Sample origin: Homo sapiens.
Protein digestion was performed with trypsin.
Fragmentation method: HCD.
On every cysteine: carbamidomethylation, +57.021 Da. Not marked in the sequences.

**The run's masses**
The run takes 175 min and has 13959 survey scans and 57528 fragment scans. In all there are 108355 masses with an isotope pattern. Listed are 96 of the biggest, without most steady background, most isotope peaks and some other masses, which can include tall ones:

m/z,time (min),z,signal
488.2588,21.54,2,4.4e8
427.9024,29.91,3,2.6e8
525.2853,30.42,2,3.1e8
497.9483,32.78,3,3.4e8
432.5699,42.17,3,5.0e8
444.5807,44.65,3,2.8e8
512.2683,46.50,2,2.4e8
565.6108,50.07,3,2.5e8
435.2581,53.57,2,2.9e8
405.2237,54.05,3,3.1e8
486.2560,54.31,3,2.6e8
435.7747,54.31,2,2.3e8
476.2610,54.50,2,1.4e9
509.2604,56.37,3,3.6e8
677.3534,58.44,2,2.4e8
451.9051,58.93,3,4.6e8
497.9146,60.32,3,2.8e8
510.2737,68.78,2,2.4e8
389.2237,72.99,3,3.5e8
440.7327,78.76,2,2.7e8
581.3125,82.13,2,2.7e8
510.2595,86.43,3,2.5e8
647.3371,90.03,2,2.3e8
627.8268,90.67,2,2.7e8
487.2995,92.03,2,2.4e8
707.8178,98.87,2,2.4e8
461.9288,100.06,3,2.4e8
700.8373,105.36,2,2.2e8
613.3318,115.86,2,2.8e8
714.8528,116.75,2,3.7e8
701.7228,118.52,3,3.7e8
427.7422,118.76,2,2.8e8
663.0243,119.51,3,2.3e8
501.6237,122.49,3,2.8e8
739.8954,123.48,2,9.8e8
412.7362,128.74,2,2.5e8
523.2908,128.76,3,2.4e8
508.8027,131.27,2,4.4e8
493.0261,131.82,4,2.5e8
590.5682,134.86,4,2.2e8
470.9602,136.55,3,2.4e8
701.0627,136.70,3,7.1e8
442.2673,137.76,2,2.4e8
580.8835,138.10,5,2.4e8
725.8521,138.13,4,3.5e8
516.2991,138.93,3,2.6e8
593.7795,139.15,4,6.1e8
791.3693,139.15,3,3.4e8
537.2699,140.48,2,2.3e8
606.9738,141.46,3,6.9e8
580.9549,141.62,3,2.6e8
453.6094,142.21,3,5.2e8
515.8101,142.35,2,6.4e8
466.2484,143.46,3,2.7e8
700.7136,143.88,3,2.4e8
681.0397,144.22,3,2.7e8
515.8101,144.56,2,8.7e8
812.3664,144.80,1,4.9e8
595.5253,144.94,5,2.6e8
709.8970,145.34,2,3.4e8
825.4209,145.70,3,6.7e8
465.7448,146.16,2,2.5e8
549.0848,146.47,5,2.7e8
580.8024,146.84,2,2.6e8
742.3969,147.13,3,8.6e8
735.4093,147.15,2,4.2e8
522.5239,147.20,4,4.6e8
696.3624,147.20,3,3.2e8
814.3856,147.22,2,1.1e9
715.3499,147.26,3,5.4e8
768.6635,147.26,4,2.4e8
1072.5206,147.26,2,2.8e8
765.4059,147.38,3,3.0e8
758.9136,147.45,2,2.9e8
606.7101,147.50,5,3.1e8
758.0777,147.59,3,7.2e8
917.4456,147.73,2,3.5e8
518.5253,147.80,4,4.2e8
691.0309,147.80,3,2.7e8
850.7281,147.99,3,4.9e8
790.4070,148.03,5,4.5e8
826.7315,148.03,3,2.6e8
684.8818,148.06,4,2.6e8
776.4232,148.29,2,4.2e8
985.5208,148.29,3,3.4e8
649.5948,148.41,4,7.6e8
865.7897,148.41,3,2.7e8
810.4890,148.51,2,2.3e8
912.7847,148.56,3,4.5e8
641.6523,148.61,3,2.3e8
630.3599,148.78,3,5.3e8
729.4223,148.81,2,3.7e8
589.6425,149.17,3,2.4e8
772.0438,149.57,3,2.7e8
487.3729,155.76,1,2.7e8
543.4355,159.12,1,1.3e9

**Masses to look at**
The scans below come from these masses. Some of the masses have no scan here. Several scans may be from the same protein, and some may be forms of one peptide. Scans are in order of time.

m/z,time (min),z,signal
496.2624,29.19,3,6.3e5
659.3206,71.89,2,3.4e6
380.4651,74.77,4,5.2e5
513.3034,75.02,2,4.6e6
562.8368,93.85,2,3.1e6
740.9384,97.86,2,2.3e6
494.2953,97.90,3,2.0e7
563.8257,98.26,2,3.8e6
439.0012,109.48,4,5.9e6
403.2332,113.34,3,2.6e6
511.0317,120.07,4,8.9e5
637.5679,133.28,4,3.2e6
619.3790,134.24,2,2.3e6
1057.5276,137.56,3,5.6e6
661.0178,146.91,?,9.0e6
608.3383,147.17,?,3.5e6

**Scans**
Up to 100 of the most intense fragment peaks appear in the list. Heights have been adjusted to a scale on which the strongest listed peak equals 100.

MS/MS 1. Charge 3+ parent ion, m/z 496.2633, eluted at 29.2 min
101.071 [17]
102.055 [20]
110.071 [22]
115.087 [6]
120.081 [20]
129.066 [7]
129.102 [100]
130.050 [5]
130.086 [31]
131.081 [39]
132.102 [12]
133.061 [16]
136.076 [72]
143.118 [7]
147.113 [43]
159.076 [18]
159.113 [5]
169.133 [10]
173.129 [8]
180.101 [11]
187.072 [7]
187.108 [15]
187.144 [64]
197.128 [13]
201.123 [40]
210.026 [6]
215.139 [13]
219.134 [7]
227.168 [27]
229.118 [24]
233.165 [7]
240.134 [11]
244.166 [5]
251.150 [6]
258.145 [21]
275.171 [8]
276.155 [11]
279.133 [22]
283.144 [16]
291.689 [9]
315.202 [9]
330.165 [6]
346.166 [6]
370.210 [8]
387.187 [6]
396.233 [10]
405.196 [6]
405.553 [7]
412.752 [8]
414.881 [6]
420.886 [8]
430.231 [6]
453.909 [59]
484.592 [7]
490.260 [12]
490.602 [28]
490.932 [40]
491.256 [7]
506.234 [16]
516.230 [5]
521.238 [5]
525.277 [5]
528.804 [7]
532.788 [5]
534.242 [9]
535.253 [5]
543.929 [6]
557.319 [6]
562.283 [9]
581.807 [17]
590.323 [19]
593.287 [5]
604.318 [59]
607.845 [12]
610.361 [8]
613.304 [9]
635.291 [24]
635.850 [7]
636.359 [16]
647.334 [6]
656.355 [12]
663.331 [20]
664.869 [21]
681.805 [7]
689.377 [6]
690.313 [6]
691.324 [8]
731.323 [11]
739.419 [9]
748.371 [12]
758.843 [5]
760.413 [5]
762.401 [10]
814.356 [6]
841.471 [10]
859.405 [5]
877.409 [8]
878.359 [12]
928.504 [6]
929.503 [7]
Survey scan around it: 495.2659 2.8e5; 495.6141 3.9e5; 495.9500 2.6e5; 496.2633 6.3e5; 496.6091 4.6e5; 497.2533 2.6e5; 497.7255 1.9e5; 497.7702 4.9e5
Assignment: RKPVEELTEEEK
Match confidence: 99%
Peaks accounted for: 102.055: imm(E); 129.102: y1-H2O; 130.086: y1-NH3; 147.113: y1; 258.145: y2-H2O; 276.155: y2; 370.210: b6 2+; 387.187: y3-H2O; 405.196: y3; 490.260: precursor-H2O 3+; 516.230: y4-H2O; 532.788: b9-H2O 2+; 534.242: y4; 593.287: y10-NH3 2+; 610.361: b5; 635.291: y5; 739.419: b6; 748.371: y6; 859.405: y7-H2O; 877.409: y7

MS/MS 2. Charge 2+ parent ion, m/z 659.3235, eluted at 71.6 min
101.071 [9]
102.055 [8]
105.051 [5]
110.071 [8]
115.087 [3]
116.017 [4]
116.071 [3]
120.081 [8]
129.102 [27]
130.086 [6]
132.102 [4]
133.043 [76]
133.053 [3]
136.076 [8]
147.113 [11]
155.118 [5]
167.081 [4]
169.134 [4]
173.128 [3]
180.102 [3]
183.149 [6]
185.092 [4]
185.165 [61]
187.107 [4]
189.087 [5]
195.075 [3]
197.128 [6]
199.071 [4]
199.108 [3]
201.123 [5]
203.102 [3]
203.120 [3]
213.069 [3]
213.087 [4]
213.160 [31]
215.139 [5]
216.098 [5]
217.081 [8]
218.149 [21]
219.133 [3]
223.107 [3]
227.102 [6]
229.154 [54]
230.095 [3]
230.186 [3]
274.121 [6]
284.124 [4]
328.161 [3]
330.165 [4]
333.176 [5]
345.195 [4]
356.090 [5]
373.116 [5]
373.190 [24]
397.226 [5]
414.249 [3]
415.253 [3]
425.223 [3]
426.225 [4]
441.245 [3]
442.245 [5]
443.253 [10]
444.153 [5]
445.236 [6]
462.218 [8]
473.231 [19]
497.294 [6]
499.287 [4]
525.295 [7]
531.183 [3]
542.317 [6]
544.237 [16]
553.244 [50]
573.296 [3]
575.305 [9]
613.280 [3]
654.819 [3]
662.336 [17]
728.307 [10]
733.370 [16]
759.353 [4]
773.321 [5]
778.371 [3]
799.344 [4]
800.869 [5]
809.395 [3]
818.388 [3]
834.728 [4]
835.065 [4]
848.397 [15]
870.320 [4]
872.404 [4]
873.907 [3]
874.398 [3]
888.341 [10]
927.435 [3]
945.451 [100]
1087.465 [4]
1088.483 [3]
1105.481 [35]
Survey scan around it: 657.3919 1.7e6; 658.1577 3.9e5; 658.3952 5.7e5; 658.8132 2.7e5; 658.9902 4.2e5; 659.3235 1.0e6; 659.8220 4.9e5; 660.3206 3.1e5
Assignment: VICPDASLEDAK
Match confidence: 99%
Peaks accounted for: 102.055: imm(E); 129.102: y1-H2O; 130.086: y1-NH3; 133.043: imm(C(cam)); 147.113: y1; 185.092: internal-PD-CO; 185.165: a2; 201.123: y2-NH3; 213.087: internal-PD; 213.160: b2; 218.149: y2; 274.121: internal-IC; 284.124: internal-PDA; 330.165: internal-SLE; 333.176: y3; 345.195: a3; 373.116: internal-CPD; 373.190: b3; 444.153: internal-CPDA; 462.218: y4; 473.231: y9 2+; 544.237: y10-H2O 2+; 553.244: y10 2+; 575.305: y5; 613.280: internal-PDASLE; 662.336: y6; 733.370: y7; 848.397: y8; 927.435: y9-H2O; 945.451: y9; 1087.465: y10-H2O; 1105.481: y10

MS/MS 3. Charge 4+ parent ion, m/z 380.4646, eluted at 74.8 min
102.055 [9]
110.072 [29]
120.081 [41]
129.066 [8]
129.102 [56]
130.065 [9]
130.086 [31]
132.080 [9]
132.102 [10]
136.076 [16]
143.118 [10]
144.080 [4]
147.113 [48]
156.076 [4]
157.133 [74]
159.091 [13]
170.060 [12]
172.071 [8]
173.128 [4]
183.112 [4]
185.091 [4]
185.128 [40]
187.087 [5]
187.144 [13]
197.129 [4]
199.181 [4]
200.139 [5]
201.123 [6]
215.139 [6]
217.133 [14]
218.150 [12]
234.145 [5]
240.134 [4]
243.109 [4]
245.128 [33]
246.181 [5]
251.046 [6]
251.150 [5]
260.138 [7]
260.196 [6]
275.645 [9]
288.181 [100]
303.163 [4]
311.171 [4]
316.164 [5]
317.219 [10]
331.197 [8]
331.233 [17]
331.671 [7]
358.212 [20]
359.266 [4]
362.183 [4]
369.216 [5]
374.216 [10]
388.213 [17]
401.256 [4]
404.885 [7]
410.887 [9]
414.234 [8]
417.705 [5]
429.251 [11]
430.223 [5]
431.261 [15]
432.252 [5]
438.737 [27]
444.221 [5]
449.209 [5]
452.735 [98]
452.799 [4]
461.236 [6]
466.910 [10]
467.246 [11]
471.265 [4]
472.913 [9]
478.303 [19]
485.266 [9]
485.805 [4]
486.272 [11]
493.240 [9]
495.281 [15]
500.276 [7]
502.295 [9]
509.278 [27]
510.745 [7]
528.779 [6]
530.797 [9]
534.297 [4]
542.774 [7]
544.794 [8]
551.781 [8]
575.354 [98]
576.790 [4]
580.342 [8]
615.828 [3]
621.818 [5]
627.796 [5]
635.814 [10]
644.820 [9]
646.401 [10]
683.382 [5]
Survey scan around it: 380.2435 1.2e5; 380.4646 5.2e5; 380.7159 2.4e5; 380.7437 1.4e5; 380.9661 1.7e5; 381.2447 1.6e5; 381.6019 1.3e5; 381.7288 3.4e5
Assignment: REYRGLELANGIK
Match confidence: 99%
Peaks accounted for: 102.055: imm(E); 129.102: y1-H2O; 130.086: y1-NH3; 136.076: imm(Y); 147.113: y1; 243.109: internal-ANG; 260.196: y2; 303.163: b4 2+; 317.219: y3; 331.671: b5 2+; 388.213: b6 2+; 414.234: y4-NH3; 429.251: y8 2+; 431.261: y4; 444.221: b7-NH3 2+; 449.209: b3; 452.735: b7 2+; 485.266: y5-NH3; 500.276: b8-H2O 2+; 502.295: y5; 509.278: b8 2+; 544.794: b9 2+; 621.818: b11-NH3 2+

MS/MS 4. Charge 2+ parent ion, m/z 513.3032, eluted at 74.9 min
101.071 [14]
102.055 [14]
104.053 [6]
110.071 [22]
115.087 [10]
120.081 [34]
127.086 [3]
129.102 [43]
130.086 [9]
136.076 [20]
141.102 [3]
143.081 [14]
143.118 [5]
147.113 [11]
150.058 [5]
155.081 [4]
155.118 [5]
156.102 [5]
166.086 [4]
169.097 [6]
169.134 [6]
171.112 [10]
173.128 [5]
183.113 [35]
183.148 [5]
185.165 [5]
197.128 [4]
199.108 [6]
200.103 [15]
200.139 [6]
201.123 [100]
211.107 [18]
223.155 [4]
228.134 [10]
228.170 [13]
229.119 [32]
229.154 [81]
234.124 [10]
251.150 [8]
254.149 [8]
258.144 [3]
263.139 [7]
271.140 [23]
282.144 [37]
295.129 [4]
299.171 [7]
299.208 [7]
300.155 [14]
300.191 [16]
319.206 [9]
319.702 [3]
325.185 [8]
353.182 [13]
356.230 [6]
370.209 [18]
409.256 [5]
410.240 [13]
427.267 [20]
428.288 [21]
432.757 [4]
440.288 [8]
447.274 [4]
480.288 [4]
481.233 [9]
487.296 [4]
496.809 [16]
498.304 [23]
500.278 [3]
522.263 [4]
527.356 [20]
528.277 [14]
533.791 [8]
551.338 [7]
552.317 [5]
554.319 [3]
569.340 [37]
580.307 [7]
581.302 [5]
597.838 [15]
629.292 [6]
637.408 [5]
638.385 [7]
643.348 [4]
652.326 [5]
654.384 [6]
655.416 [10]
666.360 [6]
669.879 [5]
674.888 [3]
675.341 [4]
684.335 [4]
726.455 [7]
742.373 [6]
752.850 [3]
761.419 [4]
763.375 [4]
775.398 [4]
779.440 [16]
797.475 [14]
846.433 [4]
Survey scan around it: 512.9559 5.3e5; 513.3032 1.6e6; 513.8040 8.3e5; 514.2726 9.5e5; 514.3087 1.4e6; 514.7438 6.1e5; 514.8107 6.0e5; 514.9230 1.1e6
Assignment: EVAAQVKAPL
Match confidence: 99%
Peaks accounted for: 101.071: imm(Q); 102.055: a1; 201.123: a2; 211.107: b2-H2O; 229.119: b2; 229.154: y2; 271.140: internal-AAQ; 282.144: b3-H2O; 299.171: internal-AQV; 299.208: internal-VKA; 300.155: b3; 300.191: y3; 319.702: y6-NH3 2+; 353.182: b4-H2O; 356.230: internal-QVK; 370.209: internal-VAAQ; 427.267: internal-AQVK; 428.288: y4; 527.356: y5; 580.307: b6-H2O; 581.302: b6-NH3; 638.385: y6-NH3; 655.416: y6; 726.455: y7; 779.440: b8-H2O

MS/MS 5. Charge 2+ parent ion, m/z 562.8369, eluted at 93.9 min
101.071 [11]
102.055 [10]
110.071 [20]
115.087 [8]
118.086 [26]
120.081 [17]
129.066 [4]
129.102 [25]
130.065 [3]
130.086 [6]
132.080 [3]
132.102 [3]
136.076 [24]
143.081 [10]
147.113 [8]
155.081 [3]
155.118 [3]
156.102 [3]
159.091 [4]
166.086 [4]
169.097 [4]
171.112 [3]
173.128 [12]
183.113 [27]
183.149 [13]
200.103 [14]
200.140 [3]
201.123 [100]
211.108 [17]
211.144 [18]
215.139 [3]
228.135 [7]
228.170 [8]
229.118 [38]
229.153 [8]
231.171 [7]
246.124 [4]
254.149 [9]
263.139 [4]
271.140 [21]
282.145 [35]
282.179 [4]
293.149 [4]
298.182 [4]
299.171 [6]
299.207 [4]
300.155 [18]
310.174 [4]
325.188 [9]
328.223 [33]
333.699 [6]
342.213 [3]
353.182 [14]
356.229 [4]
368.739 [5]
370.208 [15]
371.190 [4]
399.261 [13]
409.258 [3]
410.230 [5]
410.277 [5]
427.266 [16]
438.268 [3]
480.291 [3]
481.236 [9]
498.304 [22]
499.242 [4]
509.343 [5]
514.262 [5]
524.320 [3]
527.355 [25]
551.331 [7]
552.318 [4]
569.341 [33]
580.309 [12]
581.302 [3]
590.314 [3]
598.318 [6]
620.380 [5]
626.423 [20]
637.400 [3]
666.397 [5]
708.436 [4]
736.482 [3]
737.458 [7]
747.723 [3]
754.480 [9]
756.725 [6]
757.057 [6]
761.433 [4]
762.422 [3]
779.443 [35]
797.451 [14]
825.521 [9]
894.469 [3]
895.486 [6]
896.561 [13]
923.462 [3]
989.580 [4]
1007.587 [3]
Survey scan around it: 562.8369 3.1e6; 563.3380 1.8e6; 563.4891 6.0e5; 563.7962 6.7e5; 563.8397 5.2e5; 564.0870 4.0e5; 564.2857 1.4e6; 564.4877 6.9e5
Against scan 4, the neutral mass is about 99.07 Da heavier. The peaks in common include that scan's b2 and b3. Shifted by that mass: scan 4's y2 to 328.223 (y3 here), y3 to 399.261 (y4 here), y4 to 527.355 (y5 here), y5 to 626.423 (y6 here), y6 to 754.480 (y7 here).
Assignment: EVAAQVKAPLV
Match confidence: 99%
Peaks accounted for: 101.071: imm(Q); 102.055: a1; 115.087: internal-AA-CO; 118.086: y1; 143.081: internal-AA; 169.097: internal-AP; 171.112: internal-VA; 183.149: internal-PL-CO; 200.103: internal-AQ; 200.140: internal-KA; 201.123: a2; 211.108: b2-H2O; 211.144: internal-PL; 228.135: internal-QV; 228.170: internal-VK; 229.118: b2; 231.171: y2; 271.140: internal-AAQ; 282.145: b3-H2O; 282.179: internal-APL; 299.171: internal-AQV; 299.207: internal-VKA; 300.155: b3; 328.223: y3; 353.182: b4-H2O; 356.229: internal-QVK; 370.208: internal-VAAQ; 371.190: b4; 399.261: y4; 410.277: internal-KAPL; 427.266: internal-AQVK; 481.236: b5-H2O; 527.355: y5; 580.309: b6-H2O; 598.318: b6; 626.423: y6; 737.458: y7-NH3; 754.480: y7; 779.443: b8-H2O; 797.451: b8; 825.521: y8; 896.561: y9; 989.580: b10-H2O; 1007.587: b10

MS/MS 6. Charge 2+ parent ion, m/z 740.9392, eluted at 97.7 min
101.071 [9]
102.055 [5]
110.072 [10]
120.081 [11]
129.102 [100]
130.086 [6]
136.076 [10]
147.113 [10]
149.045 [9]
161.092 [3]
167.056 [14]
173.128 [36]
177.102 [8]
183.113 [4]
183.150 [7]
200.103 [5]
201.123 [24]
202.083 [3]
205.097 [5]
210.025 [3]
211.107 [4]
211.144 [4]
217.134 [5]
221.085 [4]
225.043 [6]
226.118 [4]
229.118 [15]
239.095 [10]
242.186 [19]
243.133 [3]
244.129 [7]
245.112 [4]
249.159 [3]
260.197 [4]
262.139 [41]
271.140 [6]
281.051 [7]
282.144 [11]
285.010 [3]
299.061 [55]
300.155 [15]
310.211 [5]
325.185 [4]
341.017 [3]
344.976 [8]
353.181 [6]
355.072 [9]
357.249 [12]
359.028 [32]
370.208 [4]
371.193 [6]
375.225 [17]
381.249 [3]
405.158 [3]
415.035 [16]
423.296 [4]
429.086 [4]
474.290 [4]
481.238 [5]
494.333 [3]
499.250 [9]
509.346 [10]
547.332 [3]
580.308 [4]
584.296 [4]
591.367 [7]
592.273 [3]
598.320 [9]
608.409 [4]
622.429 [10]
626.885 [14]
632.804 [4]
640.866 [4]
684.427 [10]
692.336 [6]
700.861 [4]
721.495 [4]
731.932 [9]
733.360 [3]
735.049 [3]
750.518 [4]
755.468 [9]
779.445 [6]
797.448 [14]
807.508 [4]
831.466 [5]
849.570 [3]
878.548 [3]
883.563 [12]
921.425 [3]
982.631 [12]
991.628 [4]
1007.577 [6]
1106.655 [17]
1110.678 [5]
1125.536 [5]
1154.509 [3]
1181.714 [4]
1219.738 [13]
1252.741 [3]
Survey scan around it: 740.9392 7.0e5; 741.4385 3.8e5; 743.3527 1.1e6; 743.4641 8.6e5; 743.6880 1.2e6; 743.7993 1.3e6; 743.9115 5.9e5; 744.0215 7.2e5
Against scan 5, this peptide measures about 356.20 Da heavier. Recurring here: that scan's b2, b3, b4, b6, b8 and b10. Shifted by that mass: scan 5's y1 to 474.290 (y4 here), y3 to 684.427 (y6 here), y4 to 755.468 (y7 here), y5 to 883.563 (y8 here), y6 to 982.631 (y9 here).
Assignment: EVAAQVKAPLVLKD
Match confidence: 99%
Peaks accounted for: 101.071: imm(Q); 102.055: a1; 201.123: a2; 211.107: b2-H2O; 229.118: b2; 244.129: y2-H2O; 245.112: y2-NH3; 262.139: y2; 271.140: internal-AAQ; 282.144: b3-H2O; 300.155: b3; 310.211: internal-PLV; 353.181: b4-H2O; 370.208: internal-VAAQ; 371.193: b4; 375.225: y3; 381.249: internal-APLV; 423.296: internal-PLVL; 474.290: y4; 481.238: b5-H2O; 499.250: b5; 547.332: y10-NH3 2+; 580.308: b6-H2O; 591.367: y11 2+; 598.320: b6; 626.885: y12 2+; 684.427: y6; 731.932: precursor-H2O 2+; 755.468: y7; 779.445: b8-H2O; 797.448: b8; 883.563: y8; 982.631: y9; 1007.577: b10; 1106.655: b11; 1110.678: y10; 1181.714: y11; 1219.738: b12; 1252.741: y12

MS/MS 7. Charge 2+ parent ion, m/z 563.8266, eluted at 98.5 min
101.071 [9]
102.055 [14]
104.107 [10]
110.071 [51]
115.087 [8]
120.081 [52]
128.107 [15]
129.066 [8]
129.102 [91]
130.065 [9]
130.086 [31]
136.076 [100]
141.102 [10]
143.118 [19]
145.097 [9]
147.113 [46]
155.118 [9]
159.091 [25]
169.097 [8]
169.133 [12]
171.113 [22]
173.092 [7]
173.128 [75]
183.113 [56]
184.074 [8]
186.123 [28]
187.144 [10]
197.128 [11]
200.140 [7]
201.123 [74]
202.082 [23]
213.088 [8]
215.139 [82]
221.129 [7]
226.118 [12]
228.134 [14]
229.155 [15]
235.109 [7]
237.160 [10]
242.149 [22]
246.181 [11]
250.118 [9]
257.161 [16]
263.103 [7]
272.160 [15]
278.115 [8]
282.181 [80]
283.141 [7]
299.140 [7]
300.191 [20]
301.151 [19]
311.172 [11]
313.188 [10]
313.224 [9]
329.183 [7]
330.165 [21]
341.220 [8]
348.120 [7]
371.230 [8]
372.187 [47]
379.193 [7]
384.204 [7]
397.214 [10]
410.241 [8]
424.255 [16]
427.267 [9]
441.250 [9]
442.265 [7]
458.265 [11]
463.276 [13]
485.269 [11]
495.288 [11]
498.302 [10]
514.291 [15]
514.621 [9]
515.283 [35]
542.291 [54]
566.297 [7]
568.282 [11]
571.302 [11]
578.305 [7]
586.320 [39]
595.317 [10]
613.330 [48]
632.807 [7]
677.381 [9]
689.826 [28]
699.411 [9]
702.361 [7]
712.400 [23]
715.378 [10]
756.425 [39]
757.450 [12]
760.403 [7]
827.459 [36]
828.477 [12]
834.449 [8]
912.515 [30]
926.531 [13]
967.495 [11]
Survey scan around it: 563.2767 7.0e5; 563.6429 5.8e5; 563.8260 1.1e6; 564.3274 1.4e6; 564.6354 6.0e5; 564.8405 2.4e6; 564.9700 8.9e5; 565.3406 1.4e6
Assignment: VTVAGLAGKDPV
Match confidence: 99%
Peaks accounted for: 173.128: a2; 183.113: b2-H2O; 197.128: y2-H2O; 201.123: b2; 215.139: y2; 228.134: internal-VAG; 242.149: internal-AGL; 257.161: internal-AGK; 272.160: internal-TVA; 282.181: b3-H2O; 300.191: b3; 301.151: internal-GKD; 313.188: internal-AGLA; 329.183: internal-TVAG; 330.165: y3; 341.220: internal-VAGL; 371.230: b4; 372.187: internal-AGKD; 410.241: b5-H2O; 458.265: y4; 514.291: y11 2+; 515.283: y5; 586.320: y6; 756.425: y8; 827.459: y9; 912.515: b10; 926.531: y10

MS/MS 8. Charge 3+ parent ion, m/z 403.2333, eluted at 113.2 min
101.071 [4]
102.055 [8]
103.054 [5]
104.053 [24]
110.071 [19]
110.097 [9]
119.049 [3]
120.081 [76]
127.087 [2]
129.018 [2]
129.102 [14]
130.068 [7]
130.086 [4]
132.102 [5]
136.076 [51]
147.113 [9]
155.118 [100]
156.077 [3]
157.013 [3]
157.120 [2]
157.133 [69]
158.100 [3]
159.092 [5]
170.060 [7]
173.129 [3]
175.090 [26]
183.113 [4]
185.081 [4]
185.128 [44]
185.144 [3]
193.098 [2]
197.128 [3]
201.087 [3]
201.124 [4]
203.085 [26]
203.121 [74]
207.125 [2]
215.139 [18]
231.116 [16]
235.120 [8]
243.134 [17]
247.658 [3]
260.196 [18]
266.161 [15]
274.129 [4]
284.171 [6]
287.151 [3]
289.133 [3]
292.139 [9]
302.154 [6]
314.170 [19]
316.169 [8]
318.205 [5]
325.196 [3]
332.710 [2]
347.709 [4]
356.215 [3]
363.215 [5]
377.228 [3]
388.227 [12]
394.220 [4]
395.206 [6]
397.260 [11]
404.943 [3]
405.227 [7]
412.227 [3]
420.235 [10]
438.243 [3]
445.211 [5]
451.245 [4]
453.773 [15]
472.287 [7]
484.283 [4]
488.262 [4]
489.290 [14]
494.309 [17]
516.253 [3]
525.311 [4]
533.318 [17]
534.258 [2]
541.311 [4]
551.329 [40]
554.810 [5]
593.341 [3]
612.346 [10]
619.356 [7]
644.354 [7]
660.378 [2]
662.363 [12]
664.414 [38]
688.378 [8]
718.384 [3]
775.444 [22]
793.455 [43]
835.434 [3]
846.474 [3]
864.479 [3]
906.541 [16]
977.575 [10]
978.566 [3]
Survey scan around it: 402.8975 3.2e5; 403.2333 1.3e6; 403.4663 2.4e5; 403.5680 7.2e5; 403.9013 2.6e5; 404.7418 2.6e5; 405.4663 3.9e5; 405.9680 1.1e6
Assignment: VMALELGPHKI
Match confidence: 99%
Peaks accounted for: 102.055: imm(E); 104.053: imm(M); 110.071: imm(H); 132.102: y1; 203.121: a2; 231.116: b2; 247.658: y4 2+; 260.196: y2; 292.139: internal-GPH; 302.154: b3; 314.170: internal-ALE; 316.169: internal-MAL; 332.710: y6 2+; 356.215: internal-LEL; 363.215: internal-PHK; 388.227: y7-H2O 2+; 397.260: y3; 405.227: internal-LGPH; 420.235: internal-GPHK; 445.211: internal-MALE; 453.773: y8 2+; 489.290: y9 2+; 494.309: y4; 551.329: y5; 554.810: y10 2+; 664.414: y6; 775.444: y7-H2O; 793.455: y7; 906.541: y8; 977.575: y9

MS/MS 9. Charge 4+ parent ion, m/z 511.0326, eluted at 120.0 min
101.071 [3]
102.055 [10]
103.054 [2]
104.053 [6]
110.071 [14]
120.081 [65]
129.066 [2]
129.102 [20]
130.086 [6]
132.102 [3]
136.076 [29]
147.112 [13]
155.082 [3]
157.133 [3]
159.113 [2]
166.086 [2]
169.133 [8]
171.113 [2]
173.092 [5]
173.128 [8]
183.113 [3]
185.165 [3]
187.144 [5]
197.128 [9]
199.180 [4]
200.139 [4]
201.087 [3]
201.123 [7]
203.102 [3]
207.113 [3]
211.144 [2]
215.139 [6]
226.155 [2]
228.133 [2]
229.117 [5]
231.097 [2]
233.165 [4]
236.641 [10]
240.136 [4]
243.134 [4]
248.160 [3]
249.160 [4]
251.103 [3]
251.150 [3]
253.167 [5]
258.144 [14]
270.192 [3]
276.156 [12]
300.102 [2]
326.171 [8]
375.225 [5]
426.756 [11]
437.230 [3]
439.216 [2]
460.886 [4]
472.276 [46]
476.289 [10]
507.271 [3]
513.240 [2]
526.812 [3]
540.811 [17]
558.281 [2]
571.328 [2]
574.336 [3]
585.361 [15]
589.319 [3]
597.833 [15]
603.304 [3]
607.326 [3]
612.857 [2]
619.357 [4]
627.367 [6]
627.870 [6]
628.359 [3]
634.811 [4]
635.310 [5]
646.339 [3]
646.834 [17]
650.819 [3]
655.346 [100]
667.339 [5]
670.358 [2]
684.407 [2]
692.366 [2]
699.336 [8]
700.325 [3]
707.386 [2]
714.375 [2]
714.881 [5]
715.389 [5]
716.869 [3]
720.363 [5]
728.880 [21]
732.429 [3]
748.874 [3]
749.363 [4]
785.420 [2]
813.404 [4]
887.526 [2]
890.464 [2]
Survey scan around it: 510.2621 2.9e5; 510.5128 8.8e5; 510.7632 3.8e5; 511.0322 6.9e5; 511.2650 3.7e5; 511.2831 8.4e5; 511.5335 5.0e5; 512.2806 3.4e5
Assignment: LRPRSIEVENDFLPVEK
Match confidence: 99%
Peaks accounted for: 102.055: imm(E); 120.081: imm(F); 129.102: y1-H2O; 130.086: y1-NH3; 147.112: y1; 169.133: internal-PV-CO; 173.128: internal-SI-CO; 183.113: internal-SI-H2O; 197.128: internal-PV; 201.123: internal-SI; 211.144: internal-LP; 215.139: internal-IE-CO; 229.117: internal-EV; 236.641: y4 2+; 243.134: internal-IE; 253.167: b2-NH3; 258.144: y2-H2O; 270.192: b2; 276.156: y2; 326.171: internal-PVE; 375.225: y3; 426.756: b7 2+; 437.230: b11 3+; 472.276: y4; 476.289: b8 2+; 540.811: b9 2+; 585.361: y5; 589.319: b15 3+; 597.833: b10 2+; 646.339: b11-H2O 2+; 646.834: b11-NH3 2+; 650.819: y11-H2O 2+; 655.346: b11 2+; 720.363: b12-NH3 2+; 728.880: b12 2+; 732.429: y6; 785.420: b13 2+

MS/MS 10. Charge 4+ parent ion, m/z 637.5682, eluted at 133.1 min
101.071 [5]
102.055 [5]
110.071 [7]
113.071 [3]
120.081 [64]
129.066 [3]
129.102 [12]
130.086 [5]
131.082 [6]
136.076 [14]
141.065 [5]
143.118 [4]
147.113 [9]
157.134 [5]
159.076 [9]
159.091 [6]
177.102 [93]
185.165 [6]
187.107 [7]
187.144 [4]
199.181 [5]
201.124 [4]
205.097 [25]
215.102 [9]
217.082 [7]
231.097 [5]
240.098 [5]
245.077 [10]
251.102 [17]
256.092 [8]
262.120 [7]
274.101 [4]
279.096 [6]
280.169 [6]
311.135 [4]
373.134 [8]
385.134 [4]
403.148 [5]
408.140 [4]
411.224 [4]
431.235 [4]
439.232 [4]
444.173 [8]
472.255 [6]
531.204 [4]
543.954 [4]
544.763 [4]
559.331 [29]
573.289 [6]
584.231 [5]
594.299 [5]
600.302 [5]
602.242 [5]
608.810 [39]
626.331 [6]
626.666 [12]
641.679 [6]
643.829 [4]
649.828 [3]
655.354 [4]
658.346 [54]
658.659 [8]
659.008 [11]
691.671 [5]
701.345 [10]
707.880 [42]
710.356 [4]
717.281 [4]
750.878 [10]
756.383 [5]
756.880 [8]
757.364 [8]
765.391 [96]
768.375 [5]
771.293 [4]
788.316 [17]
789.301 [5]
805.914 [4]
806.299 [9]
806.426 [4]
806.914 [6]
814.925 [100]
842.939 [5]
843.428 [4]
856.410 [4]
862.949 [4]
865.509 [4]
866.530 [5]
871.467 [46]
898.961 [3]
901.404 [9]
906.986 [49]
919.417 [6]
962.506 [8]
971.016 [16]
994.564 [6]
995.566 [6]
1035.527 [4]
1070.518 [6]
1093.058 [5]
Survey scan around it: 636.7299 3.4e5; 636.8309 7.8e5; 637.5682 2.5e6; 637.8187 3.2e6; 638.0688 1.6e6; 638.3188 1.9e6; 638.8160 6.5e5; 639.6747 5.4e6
Assignment: GFGTDEQAIVDVVANRSNDQRQK
Match confidence: 99%
Peaks accounted for: 101.071: imm(Q); 102.055: imm(E); 120.081: imm(F); 129.102: y1-H2O; 130.086: y1-NH3; 131.082: internal-GT-CO; 141.065: internal-GT-H2O; 147.113: y1; 159.076: internal-GT; 177.102: a2; 187.107: internal-VD-CO; 205.097: b2; 215.102: internal-VD; 217.082: internal-TD; 245.077: internal-DE; 256.092: internal-GTD-H2O; 262.120: b3; 274.101: internal-GTD; 280.169: y4 2+; 373.134: internal-DEQ; 403.148: internal-GTDE; 439.232: y11 3+; 444.173: internal-DEQA; 472.255: y12 3+; 559.331: y4; 573.289: y9 2+; 600.302: y10-NH3 2+; 608.810: y10 2+; 649.828: y11-NH3 2+; 658.346: y11 2+; 707.880: y12 2+; 717.281: b7-H2O; 756.383: y13-H2O 2+; 756.880: y13-NH3 2+; 765.391: y13 2+; 788.316: b8-H2O; 789.301: b8-NH3; 805.914: y14-H2O 2+; 814.925: y14 2+; 862.949: y15-NH3 2+; 871.467: y15 2+; 901.404: b9-H2O; 906.986: y16 2+; 919.417: b9; 962.506: y17-NH3 2+; 971.016: y17 2+; 1093.058: y19 2+

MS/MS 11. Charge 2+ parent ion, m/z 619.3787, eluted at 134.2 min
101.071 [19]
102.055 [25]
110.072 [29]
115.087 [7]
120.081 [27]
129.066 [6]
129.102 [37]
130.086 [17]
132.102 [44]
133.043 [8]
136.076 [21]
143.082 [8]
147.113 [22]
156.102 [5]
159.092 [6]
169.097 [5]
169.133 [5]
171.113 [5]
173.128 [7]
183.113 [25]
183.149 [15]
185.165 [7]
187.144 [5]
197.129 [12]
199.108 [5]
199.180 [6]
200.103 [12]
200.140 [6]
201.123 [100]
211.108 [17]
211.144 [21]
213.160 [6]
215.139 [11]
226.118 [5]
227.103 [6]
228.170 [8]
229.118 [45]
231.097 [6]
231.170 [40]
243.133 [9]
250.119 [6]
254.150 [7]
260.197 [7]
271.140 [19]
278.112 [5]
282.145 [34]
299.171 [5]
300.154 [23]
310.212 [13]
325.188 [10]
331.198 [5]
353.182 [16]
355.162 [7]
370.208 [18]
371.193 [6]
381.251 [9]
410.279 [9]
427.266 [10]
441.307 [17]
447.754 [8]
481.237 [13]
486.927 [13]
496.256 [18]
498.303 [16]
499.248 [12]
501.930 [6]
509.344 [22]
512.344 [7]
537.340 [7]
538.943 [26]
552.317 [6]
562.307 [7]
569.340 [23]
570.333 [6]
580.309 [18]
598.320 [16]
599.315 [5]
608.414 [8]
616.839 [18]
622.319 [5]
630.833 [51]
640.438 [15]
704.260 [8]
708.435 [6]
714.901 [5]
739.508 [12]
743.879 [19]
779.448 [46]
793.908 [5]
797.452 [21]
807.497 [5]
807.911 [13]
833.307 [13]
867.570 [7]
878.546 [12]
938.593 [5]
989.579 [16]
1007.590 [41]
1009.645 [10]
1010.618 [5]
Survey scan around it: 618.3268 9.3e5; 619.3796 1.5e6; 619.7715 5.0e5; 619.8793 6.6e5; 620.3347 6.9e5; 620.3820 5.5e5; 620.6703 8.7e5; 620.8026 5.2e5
Relative to scan 5, this peptide measures about 113.08 Da heavier. Recurring here: that scan's b2, b3, b4, b6, b8 and b10. Shifted by that mass: that scan's y1 to 231.170 (y2 here), y3 to 441.307 (y4 here), y4 to 512.344 (y5 here), y5 to 640.438 (y6 here), y6 to 739.508 (y7 here).
Assignment: EVAAQVKAPLVL
Match confidence: 99%
Peaks accounted for: 101.071: imm(Q); 102.055: a1; 115.087: internal-AA-CO; 132.102: y1; 143.082: internal-AA; 169.097: internal-AP; 171.113: internal-VA; 183.149: internal-PL-CO; 200.103: internal-AQ; 200.140: internal-KA; 201.123: a2; 211.108: b2-H2O; 211.144: internal-PL; 213.160: y2-H2O; 228.170: internal-VK; 229.118: b2; 231.170: y2; 271.140: internal-AAQ; 282.145: b3-H2O; 299.171: internal-AQV; 300.154: b3; 310.212: internal-PLV; 353.182: b4-H2O; 370.208: internal-VAAQ; 371.193: b4; 381.251: internal-APLV; 410.279: internal-KAPL; 427.266: internal-AQVK; 441.307: y4; 447.754: b9 2+; 481.237: b5-H2O; 499.248: b5; 512.344: y5; 580.309: b6-H2O; 598.320: b6; 640.438: y6; 739.508: y7; 779.448: b8-H2O; 797.452: b8; 867.570: y8; 938.593: y9; 989.579: b10-H2O; 1007.590: b10; 1009.645: y10

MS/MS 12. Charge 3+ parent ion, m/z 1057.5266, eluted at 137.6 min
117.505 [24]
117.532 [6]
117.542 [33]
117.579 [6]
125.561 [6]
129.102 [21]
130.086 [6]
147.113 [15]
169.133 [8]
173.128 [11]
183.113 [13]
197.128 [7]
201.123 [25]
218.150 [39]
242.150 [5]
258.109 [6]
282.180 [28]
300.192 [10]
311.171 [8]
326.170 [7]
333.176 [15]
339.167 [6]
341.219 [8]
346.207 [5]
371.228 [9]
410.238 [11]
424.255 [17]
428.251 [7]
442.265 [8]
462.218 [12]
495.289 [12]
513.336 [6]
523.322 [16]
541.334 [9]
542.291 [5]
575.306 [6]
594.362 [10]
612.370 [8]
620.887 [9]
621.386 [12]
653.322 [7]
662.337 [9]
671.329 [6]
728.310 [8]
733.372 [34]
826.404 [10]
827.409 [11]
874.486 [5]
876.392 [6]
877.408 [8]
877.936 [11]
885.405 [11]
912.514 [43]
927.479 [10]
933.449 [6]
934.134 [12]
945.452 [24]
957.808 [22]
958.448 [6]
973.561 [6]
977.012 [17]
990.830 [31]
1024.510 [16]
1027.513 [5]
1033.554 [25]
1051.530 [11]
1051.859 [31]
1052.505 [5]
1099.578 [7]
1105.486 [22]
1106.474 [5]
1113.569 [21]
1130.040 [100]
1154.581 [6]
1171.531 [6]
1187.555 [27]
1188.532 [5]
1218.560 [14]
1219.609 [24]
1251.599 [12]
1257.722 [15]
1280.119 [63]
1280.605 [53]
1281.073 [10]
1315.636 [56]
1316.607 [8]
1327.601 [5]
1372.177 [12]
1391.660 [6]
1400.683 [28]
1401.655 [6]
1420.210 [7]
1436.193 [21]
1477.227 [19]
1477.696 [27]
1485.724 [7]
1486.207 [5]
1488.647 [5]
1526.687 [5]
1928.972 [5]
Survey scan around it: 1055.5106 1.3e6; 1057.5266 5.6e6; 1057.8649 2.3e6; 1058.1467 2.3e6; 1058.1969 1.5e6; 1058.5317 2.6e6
Relative to scan 2, the neutral mass is about 1852.93 Da heavier. Shared peaks include scan 2's y2, y3, y4, y5, y6, y7, y9 and y10.
Assignment: VTVAGLAGKDPVQCSRDVVICPDASLEDAK
Match confidence: 99%
Peaks accounted for: 129.102: y1-H2O; 130.086: y1-NH3; 147.113: y1; 169.133: internal-PV-CO; 173.128: a2; 183.113: b2-H2O; 197.128: internal-PV; 201.123: b2; 218.150: y2; 242.150: internal-AGL; 282.180: b3-H2O; 300.192: b3; 333.176: y3; 341.219: internal-VAGL; 371.228: b4; 410.238: b5-H2O; 428.251: b5; 462.218: y4; 513.336: a6; 523.322: b6-H2O; 541.334: b6; 575.306: y5; 594.362: b7-H2O; 612.370: b7; 662.337: y6; 733.372: y7; 877.936: b17 2+; 912.514: b10; 927.479: b18 2+; 945.452: y9; 957.808: y27 3+; 977.012: b19 2+; 990.830: y28 3+; 1024.510: y29 3+; 1033.554: b20 2+; 1051.530: precursor-H2O 3+; 1051.859: precursor-NH3 3+; 1105.486: y10; 1113.569: b21 2+; 1130.040: y20 2+; 1187.555: y21 2+; 1218.560: y11; 1219.609: b23 2+; 1251.599: y22 2+; 1280.119: y23 2+; 1315.636: y24 2+; 1372.177: y25 2+; 1400.683: y26 2+; 1436.193: y27 2+; 1477.227: b28 2+; 1485.724: y28 2+

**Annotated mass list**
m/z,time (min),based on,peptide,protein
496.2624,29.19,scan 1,RKPVEELTEEEK,MRPS7
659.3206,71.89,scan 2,VICPDASLEDAK,PARK7
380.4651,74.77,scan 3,REYRGLELANGIK,IDE
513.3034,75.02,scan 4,EVAAQVKAPL,PARK7
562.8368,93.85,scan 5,EVAAQVKAPLV,PARK7
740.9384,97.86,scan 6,EVAAQVKAPLVLKD,PARK7
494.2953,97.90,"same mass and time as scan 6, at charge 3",EVAAQVKAPLVLKD,PARK7
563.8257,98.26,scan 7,VTVAGLAGKDPV,PARK7
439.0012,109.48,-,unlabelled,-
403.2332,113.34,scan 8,VMALELGPHKI,DCXR
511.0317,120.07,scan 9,LRPRSIEVENDFLPVEK,SH3KBP1
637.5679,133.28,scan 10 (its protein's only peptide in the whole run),GFGTDEQAIVDVVANRSNDQRQK,ANXA7 (rests on one peptide)
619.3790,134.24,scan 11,EVAAQVKAPLVL,PARK7
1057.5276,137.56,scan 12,VTVAGLAGKDPVQCSRDVVICPDASLEDAK,PARK7
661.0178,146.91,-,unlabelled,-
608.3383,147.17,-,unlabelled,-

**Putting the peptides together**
- Scans 2, 4, 5, 6, 7, 11 and 12: 7 peptides of Parkinson disease protein 7 (PARK7, Q99497). These scans cover residues 33-62 and 176-189 of its 189 residues.